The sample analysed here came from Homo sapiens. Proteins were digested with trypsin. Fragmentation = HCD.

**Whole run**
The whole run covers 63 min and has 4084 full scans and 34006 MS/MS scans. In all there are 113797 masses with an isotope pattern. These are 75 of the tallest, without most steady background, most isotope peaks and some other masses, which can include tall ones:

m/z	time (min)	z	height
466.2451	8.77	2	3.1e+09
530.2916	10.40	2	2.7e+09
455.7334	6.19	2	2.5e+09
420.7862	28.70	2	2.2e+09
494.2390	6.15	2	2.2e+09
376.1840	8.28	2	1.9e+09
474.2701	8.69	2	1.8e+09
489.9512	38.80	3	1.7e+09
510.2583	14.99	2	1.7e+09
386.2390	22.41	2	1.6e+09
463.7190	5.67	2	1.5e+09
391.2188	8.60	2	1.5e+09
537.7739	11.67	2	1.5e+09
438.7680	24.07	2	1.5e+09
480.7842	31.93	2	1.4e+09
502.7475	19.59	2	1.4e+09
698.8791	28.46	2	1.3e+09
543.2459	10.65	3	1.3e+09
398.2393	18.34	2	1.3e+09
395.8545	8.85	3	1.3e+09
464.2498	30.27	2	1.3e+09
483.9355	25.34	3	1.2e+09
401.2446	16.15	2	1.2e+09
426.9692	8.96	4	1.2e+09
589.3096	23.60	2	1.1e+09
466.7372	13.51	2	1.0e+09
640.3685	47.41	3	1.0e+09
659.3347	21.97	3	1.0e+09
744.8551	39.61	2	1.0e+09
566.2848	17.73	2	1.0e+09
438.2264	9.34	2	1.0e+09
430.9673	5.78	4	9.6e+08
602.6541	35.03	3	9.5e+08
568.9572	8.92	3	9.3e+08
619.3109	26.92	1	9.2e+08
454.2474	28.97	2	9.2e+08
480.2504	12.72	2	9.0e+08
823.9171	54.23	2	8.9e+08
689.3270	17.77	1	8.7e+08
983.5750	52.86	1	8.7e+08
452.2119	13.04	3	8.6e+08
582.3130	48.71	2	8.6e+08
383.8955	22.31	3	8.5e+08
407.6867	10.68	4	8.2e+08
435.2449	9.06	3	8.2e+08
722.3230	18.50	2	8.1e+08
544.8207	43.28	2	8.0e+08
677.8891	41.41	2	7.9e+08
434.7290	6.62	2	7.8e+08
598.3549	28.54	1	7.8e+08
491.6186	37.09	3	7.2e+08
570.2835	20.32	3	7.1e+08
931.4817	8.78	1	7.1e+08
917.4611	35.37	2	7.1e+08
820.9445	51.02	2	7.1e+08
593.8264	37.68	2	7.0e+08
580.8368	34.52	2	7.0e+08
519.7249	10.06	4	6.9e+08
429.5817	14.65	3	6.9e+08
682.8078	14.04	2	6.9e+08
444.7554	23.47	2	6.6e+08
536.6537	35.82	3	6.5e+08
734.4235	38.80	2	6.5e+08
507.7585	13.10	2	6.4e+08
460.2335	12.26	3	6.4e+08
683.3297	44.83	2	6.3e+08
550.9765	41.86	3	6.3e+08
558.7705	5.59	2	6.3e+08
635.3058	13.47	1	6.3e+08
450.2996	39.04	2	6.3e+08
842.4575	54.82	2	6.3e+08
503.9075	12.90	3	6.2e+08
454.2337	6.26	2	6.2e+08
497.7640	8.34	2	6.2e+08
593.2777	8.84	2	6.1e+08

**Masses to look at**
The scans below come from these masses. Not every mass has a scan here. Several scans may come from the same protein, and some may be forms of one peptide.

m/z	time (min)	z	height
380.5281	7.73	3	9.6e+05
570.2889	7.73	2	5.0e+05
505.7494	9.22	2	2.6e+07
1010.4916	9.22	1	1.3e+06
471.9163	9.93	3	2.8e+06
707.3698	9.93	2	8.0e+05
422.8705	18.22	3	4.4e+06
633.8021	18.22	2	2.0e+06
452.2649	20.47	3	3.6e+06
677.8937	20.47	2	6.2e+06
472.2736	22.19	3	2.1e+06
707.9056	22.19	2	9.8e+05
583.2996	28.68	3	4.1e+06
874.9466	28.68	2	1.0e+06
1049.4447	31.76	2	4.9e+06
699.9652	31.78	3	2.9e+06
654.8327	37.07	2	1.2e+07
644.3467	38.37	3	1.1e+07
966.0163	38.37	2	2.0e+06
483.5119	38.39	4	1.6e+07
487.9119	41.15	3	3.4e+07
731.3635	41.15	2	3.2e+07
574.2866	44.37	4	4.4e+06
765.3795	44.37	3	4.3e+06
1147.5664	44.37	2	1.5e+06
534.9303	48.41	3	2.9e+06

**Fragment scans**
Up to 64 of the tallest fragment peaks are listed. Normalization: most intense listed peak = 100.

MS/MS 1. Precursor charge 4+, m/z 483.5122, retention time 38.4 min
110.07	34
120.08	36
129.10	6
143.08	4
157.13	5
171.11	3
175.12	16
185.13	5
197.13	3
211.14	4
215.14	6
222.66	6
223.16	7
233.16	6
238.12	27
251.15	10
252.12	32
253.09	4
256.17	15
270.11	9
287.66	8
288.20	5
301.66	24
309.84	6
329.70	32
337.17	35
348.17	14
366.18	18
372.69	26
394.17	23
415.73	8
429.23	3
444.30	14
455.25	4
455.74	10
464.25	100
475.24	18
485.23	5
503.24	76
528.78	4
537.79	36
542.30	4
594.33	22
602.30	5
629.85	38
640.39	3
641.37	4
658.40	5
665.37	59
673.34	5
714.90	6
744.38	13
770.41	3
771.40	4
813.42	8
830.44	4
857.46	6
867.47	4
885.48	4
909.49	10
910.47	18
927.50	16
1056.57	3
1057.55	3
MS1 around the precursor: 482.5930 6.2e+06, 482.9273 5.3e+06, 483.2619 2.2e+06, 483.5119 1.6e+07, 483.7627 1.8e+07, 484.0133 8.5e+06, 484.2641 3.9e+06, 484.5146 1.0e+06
ID: HLDHVAALFPGDVDRLR - 99%
Labelled peaks:
y1 175.12
y2 288.20
y3 444.30
y3²⁺ 222.66
y5 658.40
y5²⁺ 329.70
y7 830.44
y7²⁺ 415.73
y8 927.50
y8²⁺ 464.25
y8³⁺ 309.84
y9²⁺ 537.79
y10²⁺ 594.33
y11²⁺ 629.85
y12²⁺ 665.37
y13²⁺ 714.90
b2 251.15
b3 366.18
b4 503.24
b4²⁺ 252.12
b5 602.30
b5²⁺ 301.66
b6 673.34
b6²⁺ 337.17
b7 744.38
b7²⁺ 372.69
b8 857.46
b8²⁺ 429.23
y4-NH3 542.30
y5-H2O 640.39
y5-NH3 641.37
y7-NH3 813.42
y8-H2O 909.49
y8-NH3 910.47
y8-H2O²⁺ 455.25
y8-NH3²⁺ 455.74
y9-H2O 1056.57
y9-NH3 1057.55
y9-H2O²⁺ 528.78
b3-H2O 348.17
b4-H2O 485.23
a2 223.16
a4 475.24
internal-AA 143.08
internal-AL-CO 157.13
internal-VA 171.11
internal-AL 185.13
internal-DH 253.09
internal-AAL 256.17
internal-PGD 270.11
Imm-H 110.07
Imm-F 120.08

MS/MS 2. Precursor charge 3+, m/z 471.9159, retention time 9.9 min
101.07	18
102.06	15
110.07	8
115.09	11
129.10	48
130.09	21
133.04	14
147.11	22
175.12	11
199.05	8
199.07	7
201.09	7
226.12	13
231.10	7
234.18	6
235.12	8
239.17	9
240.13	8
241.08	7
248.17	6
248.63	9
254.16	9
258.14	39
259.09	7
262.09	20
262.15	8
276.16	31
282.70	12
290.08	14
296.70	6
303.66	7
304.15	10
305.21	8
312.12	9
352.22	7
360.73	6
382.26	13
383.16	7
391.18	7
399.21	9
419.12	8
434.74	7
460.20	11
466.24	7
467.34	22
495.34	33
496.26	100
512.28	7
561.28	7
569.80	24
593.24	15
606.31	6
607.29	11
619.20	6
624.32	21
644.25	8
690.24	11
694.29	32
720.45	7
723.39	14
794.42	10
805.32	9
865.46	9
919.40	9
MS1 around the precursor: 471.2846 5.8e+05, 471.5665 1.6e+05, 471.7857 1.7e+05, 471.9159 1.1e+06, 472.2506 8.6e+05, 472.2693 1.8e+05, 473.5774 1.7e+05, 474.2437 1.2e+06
ID: RPKLPQTSDDEK - 99%
Labelled peaks:
y1 147.11
y2 276.16
y3 391.18
y5 593.24
y6 694.29
y8 919.40
y8²⁺ 460.20
b2 254.16
b3 382.26
b4 495.34
b4²⁺ 248.17
b5²⁺ 296.70
b6 720.45
b6²⁺ 360.73
b9²⁺ 512.28
b10²⁺ 569.80
y1-H2O 129.10
y1-NH3 130.09
y2-H2O 258.14
y7-NH3 805.32
b4-H2O²⁺ 239.17
b6-NH3²⁺ 352.22
b10-NH3²⁺ 561.28
a4 467.34
p-NH3³⁺ 466.24
internal-PQTSDD 644.25
Imm-Q 101.07
Imm-E 102.06
Another precursor seems to contribute: C(cam)EEEAAVQPHSR, 3+, precursor 471.55. Ions: y1 175.12, y2 262.15, b2 290.08, y3 399.21, y4 496.26, b5 619.20, y5 624.32, b6 690.24, y6 723.39, y7 794.42, y8 865.46

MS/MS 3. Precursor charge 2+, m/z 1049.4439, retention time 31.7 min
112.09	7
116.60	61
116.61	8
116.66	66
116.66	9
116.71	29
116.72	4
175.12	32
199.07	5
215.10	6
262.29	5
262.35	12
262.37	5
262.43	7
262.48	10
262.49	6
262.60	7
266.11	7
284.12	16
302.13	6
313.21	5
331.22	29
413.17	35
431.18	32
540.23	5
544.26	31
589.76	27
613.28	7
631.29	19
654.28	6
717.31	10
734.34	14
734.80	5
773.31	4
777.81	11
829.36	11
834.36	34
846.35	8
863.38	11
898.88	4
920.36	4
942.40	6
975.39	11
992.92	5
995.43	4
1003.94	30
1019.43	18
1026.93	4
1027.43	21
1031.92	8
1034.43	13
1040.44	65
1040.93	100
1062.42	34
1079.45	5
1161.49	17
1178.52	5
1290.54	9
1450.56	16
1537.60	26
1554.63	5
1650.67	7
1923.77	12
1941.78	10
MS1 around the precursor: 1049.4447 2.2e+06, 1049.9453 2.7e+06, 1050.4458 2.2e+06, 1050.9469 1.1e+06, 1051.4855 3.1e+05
ID: (ac)-ATSELSC(cam)EVSEENC(cam)ERR - 99%
Labelled peaks:
y1 175.12
y2 331.22
y5 734.34
y6 863.38
y8 1079.45
y8²⁺ 540.23
y9 1178.52
y9²⁺ 589.76
y10²⁺ 654.28
y12 1554.63
y12²⁺ 777.81
y13²⁺ 834.36
y14²⁺ 898.88
y15²⁺ 942.40
y16²⁺ 992.92
b2 215.10
b3 302.13
b4 431.18
b5 544.26
b6 631.29
b8 920.36
b9 1019.43
b16 1923.77
y2-H2O 313.21
y5-NH3 717.31
y6-NH3 846.35
y7-NH3 975.39
y8-NH3 1062.42
y9-NH3 1161.49
y10-NH3 1290.54
y11-NH3 1450.56
y12-NH3 1537.60
y13-NH3 1650.67
b3-H2O 284.12
b4-H2O 413.17
b6-H2O 613.28
b7-H2O 773.31
p-H2O²⁺ 1040.44
p-NH3²⁺ 1040.93
Imm-R-NH3 112.09

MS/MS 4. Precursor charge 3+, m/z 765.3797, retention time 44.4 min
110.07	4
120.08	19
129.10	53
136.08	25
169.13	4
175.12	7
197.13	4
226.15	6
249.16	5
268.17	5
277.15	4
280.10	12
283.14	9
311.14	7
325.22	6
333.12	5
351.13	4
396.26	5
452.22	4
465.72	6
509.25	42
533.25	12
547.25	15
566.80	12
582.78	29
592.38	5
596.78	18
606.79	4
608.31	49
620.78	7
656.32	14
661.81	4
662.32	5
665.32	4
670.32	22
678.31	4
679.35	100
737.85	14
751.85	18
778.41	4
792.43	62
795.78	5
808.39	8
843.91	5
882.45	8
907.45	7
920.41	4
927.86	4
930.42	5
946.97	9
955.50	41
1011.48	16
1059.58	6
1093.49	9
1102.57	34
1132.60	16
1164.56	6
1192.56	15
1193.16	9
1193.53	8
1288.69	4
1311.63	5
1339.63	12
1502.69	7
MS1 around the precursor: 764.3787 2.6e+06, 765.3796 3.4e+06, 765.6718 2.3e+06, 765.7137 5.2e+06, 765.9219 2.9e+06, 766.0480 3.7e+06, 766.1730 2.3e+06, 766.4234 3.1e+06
ID: GSKEEQRDYVFYLAVGNYR - 99%
Labelled peaks:
y1 175.12
y3 452.22
y4 509.25
y5 608.31
y6 679.35
y7 792.43
y8 955.50
y9 1102.57
y14²⁺ 882.45
y15²⁺ 946.97
y16²⁺ 1011.48
b8 930.42
b8²⁺ 465.72
b9 1093.49
b9²⁺ 547.25
b10 1192.56
b10²⁺ 596.78
b11 1339.63
b11²⁺ 670.32
b12 1502.69
b12²⁺ 751.85
b13²⁺ 808.39
b14²⁺ 843.91
y6-NH3 662.32
a10 1164.56
a11 1311.63
internal-YL-CO 249.16
internal-YL 277.15
internal-FY-CO 283.14
internal-FY 311.14
Imm-F 120.08
Imm-Y 136.08

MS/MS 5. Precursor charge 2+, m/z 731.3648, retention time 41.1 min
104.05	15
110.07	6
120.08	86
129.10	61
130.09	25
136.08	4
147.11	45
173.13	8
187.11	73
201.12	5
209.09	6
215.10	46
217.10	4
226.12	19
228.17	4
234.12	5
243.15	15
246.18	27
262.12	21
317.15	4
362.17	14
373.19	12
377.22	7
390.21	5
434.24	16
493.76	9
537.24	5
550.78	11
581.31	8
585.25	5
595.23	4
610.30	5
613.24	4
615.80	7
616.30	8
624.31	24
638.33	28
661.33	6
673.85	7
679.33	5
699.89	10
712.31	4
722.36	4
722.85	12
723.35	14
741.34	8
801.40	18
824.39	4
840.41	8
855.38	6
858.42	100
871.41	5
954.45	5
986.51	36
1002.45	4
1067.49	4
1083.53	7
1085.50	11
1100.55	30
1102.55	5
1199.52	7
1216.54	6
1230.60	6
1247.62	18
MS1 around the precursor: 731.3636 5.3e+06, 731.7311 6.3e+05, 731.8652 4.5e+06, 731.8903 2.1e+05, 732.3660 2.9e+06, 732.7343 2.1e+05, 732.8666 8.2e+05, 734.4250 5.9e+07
ID: DVFNKGYGFGMVK - 99%
Labelled peaks:
y1 147.11
y2 246.18
y3 377.22
y4 434.24
y5 581.31
y6 638.33
y7 801.40
y8 858.42
y9 986.51
y9²⁺ 493.76
y10 1100.55
y10²⁺ 550.78
y11 1247.62
y11²⁺ 624.31
y12²⁺ 673.85
b2 215.10
b3 362.17
b6 661.33
b7 824.39
b10 1085.50
b11 1216.54
y1-H2O 129.10
y1-NH3 130.09
y2-H2O 228.17
y10-NH3 1083.53
y11-NH3 1230.60
y11-NH3²⁺ 615.80
b10-H2O 1067.49
b11-NH3 1199.52
a2 187.11
p-H2O²⁺ 722.36
p-NH3²⁺ 722.85
internal-FN-CO 234.12
internal-NK 243.15
internal-FN 262.12
internal-FNK 390.21
Imm-M 104.05
Imm-F 120.08
Imm-Y 136.08
y11-NH3²⁺+i 616.30
p-NH3²⁺+i 723.35

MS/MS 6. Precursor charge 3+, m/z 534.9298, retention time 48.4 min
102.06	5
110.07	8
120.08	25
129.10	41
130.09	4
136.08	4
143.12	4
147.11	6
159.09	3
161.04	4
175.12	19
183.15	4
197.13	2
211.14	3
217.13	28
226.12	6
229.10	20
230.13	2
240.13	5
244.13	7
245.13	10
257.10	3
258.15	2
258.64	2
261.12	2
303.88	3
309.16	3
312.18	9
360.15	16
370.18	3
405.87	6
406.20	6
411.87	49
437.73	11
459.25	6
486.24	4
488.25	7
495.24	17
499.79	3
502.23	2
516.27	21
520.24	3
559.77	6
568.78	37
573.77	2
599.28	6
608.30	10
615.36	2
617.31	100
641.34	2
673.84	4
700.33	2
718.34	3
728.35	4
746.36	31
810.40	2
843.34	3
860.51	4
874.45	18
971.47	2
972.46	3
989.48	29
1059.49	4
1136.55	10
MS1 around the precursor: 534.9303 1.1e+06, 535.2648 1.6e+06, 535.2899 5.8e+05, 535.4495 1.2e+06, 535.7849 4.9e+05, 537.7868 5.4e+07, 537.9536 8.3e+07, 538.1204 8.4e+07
ID: C(pyrocam)ILPFDKETGFHR - 75%
Labelled peaks:
y1 175.12
y2 312.18
y3 459.25
y3²⁺ 230.13
y4 516.27
y4²⁺ 258.64
y5²⁺ 309.16
y6 746.36
y7 874.45
y7²⁺ 437.73
y8 989.48
y8²⁺ 495.24
y9 1136.55
y9²⁺ 568.78
y10³⁺ 411.87
y11²⁺ 673.84
b2 257.10
b3 370.18
y6-H2O 728.35
y8-H2O 971.47
y8-NH3 972.46
y8-H2O²⁺ 486.24
y9-H2O²⁺ 559.77
y10-H2O²⁺ 608.30
a2 229.10
internal-LP-CO 183.15
internal-LP 211.14
internal-PF-CO 217.13
internal-KE-H2O 240.13
internal-DK 244.13
internal-PF 245.13
internal-KE 258.15
internal-PFD 360.15
internal-PFDK 488.25
internal-FDKE 520.24
internal-PFDKET 718.34
Imm-E 102.06
Imm-H 110.07
Imm-F 120.08

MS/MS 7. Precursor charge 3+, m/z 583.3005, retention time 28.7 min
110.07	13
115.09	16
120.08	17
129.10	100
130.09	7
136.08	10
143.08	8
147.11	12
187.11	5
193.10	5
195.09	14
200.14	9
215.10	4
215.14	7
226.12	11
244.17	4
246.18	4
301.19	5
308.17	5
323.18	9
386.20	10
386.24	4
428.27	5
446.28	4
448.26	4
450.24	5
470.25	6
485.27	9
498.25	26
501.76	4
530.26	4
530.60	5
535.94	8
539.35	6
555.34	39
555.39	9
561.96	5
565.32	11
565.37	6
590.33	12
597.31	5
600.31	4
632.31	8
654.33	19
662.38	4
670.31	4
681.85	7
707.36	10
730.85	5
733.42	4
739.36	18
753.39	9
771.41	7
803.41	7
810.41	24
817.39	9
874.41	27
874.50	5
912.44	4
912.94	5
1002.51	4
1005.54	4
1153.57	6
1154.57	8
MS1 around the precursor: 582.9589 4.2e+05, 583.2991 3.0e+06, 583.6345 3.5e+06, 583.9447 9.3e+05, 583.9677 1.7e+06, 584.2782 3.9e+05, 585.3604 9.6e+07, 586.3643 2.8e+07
ID: AAKDVFNKGYGFGM(ox)VK - 99%
Labelled peaks:
y1 147.11
y2 246.18
y4 450.24
y5 597.31
y6 654.33
y7 817.39
y8 874.41
y9 1002.51
y9²⁺ 501.76
y11²⁺ 632.31
y12²⁺ 681.85
y13²⁺ 739.36
y14²⁺ 803.41
y14³⁺ 535.94
b2 143.08
b4 386.20
b5 485.27
y1-H2O 129.10
y1-NH3 130.09
y4-CH4SO 386.24
y6-CH4SO 590.33
y7-CH4SO 753.39
y8-CH4SO 810.41
y11-CH4SO²⁺ 600.31
y13-CH4SO²⁺ 707.36
y13-NH3²⁺ 730.85
y14-CH4SO²⁺ 771.41
a2 115.09
p-CH4SO³⁺ 561.96
Imm-F 120.08
Imm-Y 136.08

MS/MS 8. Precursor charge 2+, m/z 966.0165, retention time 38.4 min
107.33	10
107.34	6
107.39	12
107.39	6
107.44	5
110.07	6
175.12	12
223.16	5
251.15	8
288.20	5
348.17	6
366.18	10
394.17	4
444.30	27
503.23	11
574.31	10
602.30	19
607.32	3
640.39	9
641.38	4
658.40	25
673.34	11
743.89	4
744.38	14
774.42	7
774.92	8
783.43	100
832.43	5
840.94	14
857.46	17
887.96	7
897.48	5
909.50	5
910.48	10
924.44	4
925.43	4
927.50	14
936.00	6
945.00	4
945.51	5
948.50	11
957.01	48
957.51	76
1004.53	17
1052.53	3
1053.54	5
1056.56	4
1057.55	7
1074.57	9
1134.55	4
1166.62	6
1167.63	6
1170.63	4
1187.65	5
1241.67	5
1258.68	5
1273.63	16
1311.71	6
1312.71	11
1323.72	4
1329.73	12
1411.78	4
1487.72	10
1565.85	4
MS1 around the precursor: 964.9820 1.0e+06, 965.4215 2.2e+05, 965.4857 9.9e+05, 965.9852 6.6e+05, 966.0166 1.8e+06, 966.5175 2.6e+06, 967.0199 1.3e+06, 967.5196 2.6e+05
The same neutral mass as scan 1, in a different charge state and at about the same time. Shared peaks include that scan's b6, b7, b8, y1, y2, y3, y5 and y8.
ID: HLDHVAALFPGDVDRLR - 99%
Labelled peaks:
y1 175.12
y2 288.20
y3 444.30
y5 658.40
y8 927.50
y9 1074.57
y10 1187.65
y11 1258.68
y12 1329.73
y14 1565.85
y14²⁺ 783.43
y15²⁺ 840.94
y16²⁺ 897.48
b2 251.15
b3 366.18
b4 503.23
b5 602.30
b6 673.34
b7 744.38
b8 857.46
b9 1004.53
b12 1273.63
b14 1487.72
y5-H2O 640.39
y8-H2O 909.50
y8-NH3 910.48
y9-H2O 1056.56
y9-NH3 1057.55
y10-NH3 1170.63
y11-NH3 1241.67
y12-H2O 1311.71
y12-NH3 1312.71
y14-H2O²⁺ 774.42
y14-NH3²⁺ 774.92
y15-NH3²⁺ 832.43
b3-H2O 348.17
a2 223.16
a5 574.31
p-H2O²⁺ 957.01
p-NH3²⁺ 957.51
Imm-H 110.07

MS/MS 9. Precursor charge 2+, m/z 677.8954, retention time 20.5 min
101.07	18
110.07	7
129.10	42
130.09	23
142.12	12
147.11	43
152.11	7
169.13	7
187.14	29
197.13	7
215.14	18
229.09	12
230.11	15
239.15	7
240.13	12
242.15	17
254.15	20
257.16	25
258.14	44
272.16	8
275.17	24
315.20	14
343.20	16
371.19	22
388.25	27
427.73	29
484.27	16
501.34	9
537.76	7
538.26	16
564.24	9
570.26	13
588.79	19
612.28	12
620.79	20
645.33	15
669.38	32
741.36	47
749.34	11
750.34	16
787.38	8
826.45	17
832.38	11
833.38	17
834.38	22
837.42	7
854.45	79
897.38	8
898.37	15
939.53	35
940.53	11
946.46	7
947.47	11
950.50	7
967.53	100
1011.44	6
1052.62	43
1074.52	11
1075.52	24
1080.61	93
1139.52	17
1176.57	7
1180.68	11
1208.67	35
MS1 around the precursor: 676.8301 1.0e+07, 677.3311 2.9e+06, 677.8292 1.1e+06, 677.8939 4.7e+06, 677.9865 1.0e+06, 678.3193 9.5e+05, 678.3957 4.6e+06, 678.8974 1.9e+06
ID: RAQQEQLLLQK - 99%
Labelled peaks:
y1 147.11
y2 275.17
y3 388.25
y4 501.34
b6 741.36
b6²⁺ 371.19
b7 854.45
b7²⁺ 427.73
b8 967.53
b9 1080.61
b10 1208.67
y1-H2O 129.10
y1-NH3 130.09
y2-H2O 257.16
y2-NH3 258.14
b7-NH3 837.42
b8-NH3 950.50
a7 826.45
a8 939.53
a9 1052.62
a10 1180.68
p-NH3²⁺ 669.38
internal-QL 242.15
Imm-Q 101.07
Another precursor seems to contribute: LTGAIM(ox)HYGNMK, 2+, precursor 676.33. Ions: b2 215.14, b3 272.16, b4 343.20, y5 612.28, y6 749.34

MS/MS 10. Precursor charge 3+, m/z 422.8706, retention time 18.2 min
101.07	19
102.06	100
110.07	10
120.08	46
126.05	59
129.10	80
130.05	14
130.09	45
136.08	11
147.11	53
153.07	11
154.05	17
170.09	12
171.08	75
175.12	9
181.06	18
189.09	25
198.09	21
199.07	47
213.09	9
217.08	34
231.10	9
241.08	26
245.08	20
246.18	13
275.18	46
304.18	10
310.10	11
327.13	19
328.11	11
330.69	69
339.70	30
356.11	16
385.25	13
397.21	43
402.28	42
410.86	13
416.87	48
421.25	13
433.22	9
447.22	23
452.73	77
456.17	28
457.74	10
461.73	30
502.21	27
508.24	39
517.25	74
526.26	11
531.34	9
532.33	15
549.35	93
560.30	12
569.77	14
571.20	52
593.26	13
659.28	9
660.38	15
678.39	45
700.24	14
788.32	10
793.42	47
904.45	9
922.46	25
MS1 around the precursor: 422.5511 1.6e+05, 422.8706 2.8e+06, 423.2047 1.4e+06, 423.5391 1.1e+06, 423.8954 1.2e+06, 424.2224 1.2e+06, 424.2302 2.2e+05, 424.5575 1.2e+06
ID: QSEEDEFRVK - 99%
Labelled peaks:
y1 147.11
y2 246.18
y3 402.28
y4 549.35
y4²⁺ 275.18
y5 678.39
y5²⁺ 339.70
y6 793.42
y6²⁺ 397.21
y7 922.46
y7²⁺ 461.73
y8²⁺ 526.26
y9²⁺ 569.77
y1-H2O 129.10
y1-NH3 130.09
y3-NH3 385.25
y4-H2O 531.34
y4-NH3 532.33
y5-H2O 660.38
y5-H2O²⁺ 330.69
y7-H2O 904.45
y7-H2O²⁺ 452.73
y8-H2O²⁺ 517.25
b2-H2O 198.09
b2-NH3 199.07
b3-H2O 327.13
b3-NH3 328.11
b4-H2O 456.17
b5-H2O 571.20
b6-H2O 700.24
b8-H2O²⁺ 502.21
a1 101.07
p-H2O³⁺ 416.87
internal-SE-CO 189.09
internal-SE 217.08
internal-ED 245.08
internal-FR 304.18
internal-EFR 433.22
Imm-E 102.06
Imm-F 120.08

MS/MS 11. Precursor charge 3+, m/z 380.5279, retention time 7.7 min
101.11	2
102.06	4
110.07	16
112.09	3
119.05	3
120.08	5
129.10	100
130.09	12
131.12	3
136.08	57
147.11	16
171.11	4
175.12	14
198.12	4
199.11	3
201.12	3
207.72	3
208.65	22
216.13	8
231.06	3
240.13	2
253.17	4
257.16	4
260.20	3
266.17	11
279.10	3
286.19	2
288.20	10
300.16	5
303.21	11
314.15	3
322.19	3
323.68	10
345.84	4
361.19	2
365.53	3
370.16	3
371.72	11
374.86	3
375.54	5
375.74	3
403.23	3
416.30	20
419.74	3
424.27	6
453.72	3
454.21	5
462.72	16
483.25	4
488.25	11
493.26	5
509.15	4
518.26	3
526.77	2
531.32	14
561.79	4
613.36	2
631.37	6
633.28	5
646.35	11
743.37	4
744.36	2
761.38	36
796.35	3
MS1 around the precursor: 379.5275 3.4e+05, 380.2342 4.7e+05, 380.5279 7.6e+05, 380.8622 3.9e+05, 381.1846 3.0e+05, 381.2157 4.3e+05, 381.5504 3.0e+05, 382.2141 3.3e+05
ID: SKYN(deam)DDIRK - 99%
Labelled peaks:
y1 147.11
y2 303.21
y3 416.30
y3²⁺ 208.65
y4 531.32
y4²⁺ 266.17
y5 646.35
y5²⁺ 323.68
y6 761.38
y7²⁺ 462.72
y8²⁺ 526.77
b2 216.13
y1-H2O 129.10
y1-NH3 130.09
y2-NH3 286.19
y4-H2O²⁺ 257.16
y6-H2O 743.37
y7-H2O²⁺ 453.72
y7-NH3²⁺ 454.21
y8-NH3²⁺ 518.26
b2-H2O 198.12
b2-NH3 199.11
b3-H2O 361.19
internal-N(deam)D 231.06
internal-YN(deam) 279.10
internal-YN(deam)DD 509.15
Imm-K 101.11
Imm-R-NH3 112.09
Imm-Y 136.08

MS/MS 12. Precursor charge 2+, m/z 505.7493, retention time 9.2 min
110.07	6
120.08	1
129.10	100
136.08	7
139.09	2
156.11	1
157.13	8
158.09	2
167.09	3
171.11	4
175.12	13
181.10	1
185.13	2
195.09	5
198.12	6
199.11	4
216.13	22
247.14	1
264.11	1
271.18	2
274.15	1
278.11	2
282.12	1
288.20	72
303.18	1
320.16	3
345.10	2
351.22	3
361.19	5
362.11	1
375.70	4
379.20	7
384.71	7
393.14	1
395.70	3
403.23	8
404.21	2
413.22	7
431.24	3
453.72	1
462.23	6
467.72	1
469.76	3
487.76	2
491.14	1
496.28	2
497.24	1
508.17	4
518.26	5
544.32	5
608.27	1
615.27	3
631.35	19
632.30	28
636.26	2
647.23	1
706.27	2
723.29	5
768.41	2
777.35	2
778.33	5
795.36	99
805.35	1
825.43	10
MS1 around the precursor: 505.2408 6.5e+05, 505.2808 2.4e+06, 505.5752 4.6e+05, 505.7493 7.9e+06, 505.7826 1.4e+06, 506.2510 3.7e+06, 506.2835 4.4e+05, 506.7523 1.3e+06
Compared with scan 11, this peptide measures about 129.08 Da lighter. The peaks in common include that scan's b2. Moved by the same mass, divided by the ion's charge: scan 11's y6 to 632.30 (y5 here), y8²⁺ to 462.23 (y7²⁺ here).
ID: SKYNDDIR - 99%
Labelled peaks:
y1 175.12
y2 288.20
y3 403.23
y4 518.26
y5 632.30
y6 795.36
y7²⁺ 462.23
b2 216.13
b3 379.20
b5 608.27
b6 723.29
y1-NH3 158.09
y2-NH3 271.18
y5-NH3 615.27
y6-H2O 777.35
y6-NH3 778.33
y7-NH3²⁺ 453.72
b2-H2O 198.12
b2-NH3 199.11
b3-H2O 361.19
b6-NH3 706.27
p-NH3²⁺ 497.24
internal-YN 278.11
internal-NDD 345.10
internal-YND 393.14
internal-YNDD 508.17
Imm-Y 136.08

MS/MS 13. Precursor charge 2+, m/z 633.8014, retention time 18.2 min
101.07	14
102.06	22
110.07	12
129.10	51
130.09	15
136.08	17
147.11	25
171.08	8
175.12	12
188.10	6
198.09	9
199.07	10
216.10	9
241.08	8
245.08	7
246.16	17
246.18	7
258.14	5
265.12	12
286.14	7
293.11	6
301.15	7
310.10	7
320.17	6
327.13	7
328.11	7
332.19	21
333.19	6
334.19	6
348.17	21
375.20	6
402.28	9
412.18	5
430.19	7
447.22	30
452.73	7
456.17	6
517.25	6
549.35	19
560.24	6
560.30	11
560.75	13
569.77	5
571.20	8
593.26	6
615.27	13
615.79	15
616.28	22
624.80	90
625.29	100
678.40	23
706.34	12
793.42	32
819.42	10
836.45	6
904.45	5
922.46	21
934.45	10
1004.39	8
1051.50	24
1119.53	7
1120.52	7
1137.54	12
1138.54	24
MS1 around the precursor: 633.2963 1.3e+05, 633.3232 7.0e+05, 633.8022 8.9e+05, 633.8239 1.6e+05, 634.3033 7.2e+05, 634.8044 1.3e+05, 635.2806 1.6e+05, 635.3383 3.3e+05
Same neutral mass as scan 10, at another charge and at about the same time. The peaks in common include scan 10's y1, y2, y3, y4, y5, y6, y7 and y9²⁺.
ID: QSEEDEFRVK - 99%
Labelled peaks:
y1 147.11
y2 246.18
y3 402.28
y4 549.35
y5 678.40
y6 793.42
y7 922.46
y8 1051.50
y9 1138.54
y9²⁺ 569.77
b2 216.10
b9²⁺ 560.75
y1-H2O 129.10
y1-NH3 130.09
y7-H2O 904.45
y7-H2O²⁺ 452.73
y8-H2O²⁺ 517.25
y9-H2O 1120.52
b2-H2O 198.09
b2-NH3 199.07
b3-H2O 327.13
b3-NH3 328.11
b4-H2O 456.17
b5-H2O 571.20
b8-NH3 1004.39
a1 101.07
a2 188.10
p-H2O²⁺ 624.80
p-NH3²⁺ 625.29
internal-ED 245.08
Imm-E 102.06

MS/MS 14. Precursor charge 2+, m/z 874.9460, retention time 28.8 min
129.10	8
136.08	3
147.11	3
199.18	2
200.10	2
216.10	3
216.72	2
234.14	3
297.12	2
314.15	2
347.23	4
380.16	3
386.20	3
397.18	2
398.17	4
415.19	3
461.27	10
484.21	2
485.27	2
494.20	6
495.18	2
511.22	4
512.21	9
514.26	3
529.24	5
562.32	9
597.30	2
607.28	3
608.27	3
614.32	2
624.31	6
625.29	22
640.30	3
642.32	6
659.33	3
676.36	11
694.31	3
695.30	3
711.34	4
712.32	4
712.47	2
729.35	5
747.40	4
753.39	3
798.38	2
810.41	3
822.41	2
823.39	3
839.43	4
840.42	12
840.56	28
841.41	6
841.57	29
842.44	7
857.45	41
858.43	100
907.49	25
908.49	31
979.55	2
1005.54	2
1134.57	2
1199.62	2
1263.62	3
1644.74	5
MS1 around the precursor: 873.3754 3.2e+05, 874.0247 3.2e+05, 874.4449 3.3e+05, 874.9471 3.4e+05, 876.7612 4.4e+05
ID: AAKDVFNKGYGFGM(ox)VK at M+1 - 35%
Labelled peaks:
y1 147.11
y5 597.30
y11 1263.62
b4 386.20
b5 485.27
y1-H2O 129.10
y7-CH4SO 753.39
y8-CH4SO 810.41
y11-CH4SO 1199.62
b6-H2O 614.32
b7-NH3 729.35
b8-NH3 857.45
p-CH4SO²⁺ 842.44
Imm-Y 136.08

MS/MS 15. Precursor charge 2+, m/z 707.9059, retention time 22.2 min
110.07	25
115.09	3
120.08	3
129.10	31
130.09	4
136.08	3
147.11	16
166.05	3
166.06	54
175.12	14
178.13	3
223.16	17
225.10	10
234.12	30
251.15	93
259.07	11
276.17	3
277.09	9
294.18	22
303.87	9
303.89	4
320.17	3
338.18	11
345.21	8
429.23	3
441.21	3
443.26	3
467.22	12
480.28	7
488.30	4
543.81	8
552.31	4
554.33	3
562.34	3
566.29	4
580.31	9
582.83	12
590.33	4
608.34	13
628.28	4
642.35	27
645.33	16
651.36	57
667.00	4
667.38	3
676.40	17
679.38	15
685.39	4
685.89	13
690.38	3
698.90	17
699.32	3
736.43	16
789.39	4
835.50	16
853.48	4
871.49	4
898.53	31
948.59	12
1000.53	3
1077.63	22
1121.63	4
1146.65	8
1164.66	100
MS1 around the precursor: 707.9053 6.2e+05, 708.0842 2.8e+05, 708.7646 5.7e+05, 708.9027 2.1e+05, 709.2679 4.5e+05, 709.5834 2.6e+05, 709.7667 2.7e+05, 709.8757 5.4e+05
ID: IHSEIVKQSVFK - 99%
Labelled peaks:
y1 147.11
y2 294.18
y4 480.28
y5 608.34
y6 736.43
y7 835.50
y8 948.59
y9 1077.63
y10 1164.66
y10²⁺ 582.83
y11²⁺ 651.36
b2 251.15
b3 338.18
b4 467.22
b5 580.31
b6 679.38
b10 1121.63
y1-H2O 129.10
y1-NH3 130.09
y2-H2O 276.17
y5-H2O 590.33
y10-H2O 1146.65
y11-H2O²⁺ 642.35
b3-H2O 320.17
b10-H2O²⁺ 552.31
a2 223.16
p-H2O²⁺ 698.90
internal-HS 225.10
internal-SEIV 429.23
internal-VKQS 443.26
Imm-H 110.07
Imm-F 120.08

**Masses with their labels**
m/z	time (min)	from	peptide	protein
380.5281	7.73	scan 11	SKYN(deam)DDIRK	FIS1
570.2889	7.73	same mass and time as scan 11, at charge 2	SKYN(deam)DDIRK	FIS1
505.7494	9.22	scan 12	SKYNDDIR	FIS1
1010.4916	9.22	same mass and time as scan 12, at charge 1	SKYNDDIR	FIS1
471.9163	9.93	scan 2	RPKLPQTSDDEK	SLIRP
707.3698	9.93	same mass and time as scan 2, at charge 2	RPKLPQTSDDEK	SLIRP
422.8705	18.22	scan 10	QSEEDEFRVK	PALM2AKAP2
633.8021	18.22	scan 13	QSEEDEFRVK	PALM2AKAP2
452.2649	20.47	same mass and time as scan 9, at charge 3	RAQQEQLLLQK	PALM2AKAP2
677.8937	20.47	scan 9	RAQQEQLLLQK	PALM2AKAP2
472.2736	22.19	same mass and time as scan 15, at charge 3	IHSEIVKQSVFK	PYGB
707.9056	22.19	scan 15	IHSEIVKQSVFK	PYGB
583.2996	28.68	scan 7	AAKDVFNKGYGFGM(ox)VK	VDAC3
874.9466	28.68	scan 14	AAKDVFNKGYGFGM(ox)VK at M+1 (only a guess)	VDAC3, if the peptide is right
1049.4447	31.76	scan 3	(ac)-ATSELSC(cam)EVSEENC(cam)ERR	TCAP
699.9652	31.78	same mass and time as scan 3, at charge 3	(ac)-ATSELSC(cam)EVSEENC(cam)ERR	TCAP
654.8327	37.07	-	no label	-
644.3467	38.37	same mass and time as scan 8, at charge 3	HLDHVAALFPGDVDRLR	PYGB
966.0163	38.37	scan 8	HLDHVAALFPGDVDRLR	PYGB
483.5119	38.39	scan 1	HLDHVAALFPGDVDRLR	PYGB
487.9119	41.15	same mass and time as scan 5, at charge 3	DVFNKGYGFGMVK	VDAC3
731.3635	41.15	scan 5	DVFNKGYGFGMVK	VDAC3
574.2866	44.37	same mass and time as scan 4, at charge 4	GSKEEQRDYVFYLAVGNYR	FIS1
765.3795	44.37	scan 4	GSKEEQRDYVFYLAVGNYR	FIS1
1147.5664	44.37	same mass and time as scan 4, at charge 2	GSKEEQRDYVFYLAVGNYR	FIS1
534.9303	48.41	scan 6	C(pyrocam)ILPFDKETGFHR (uncertain)	SLIRP, if the peptide is right

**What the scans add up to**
- Scans 1, 8 and 15: 2 peptides of Glycogen phosphorylase, brain form (PYGB, P11216). These scans cover residues 411-427 and 459-470 of its 843 residues.
- Scans 4, 11 and 12: 3 peptides of Mitochondrial fission 1 protein (FIS1, Q9Y3D6). These scans cover residues 45-53 and 65-83 of its 152 residues.
- Scans 5 and 7: 2 peptides of Non-selective voltage-gated ion channel VDAC3 (VDAC3, Q9Y277). These scans cover residues 13-28 of its 283 residues. Scan 14 may belong here too.
- Scans 9, 10 and 13: 2 peptides of PALM2-AKAP2 fusion protein (PALM2AKAP2, Q9Y2D5). These scans cover residues 69-78 and 503-513 of its 1103 residues.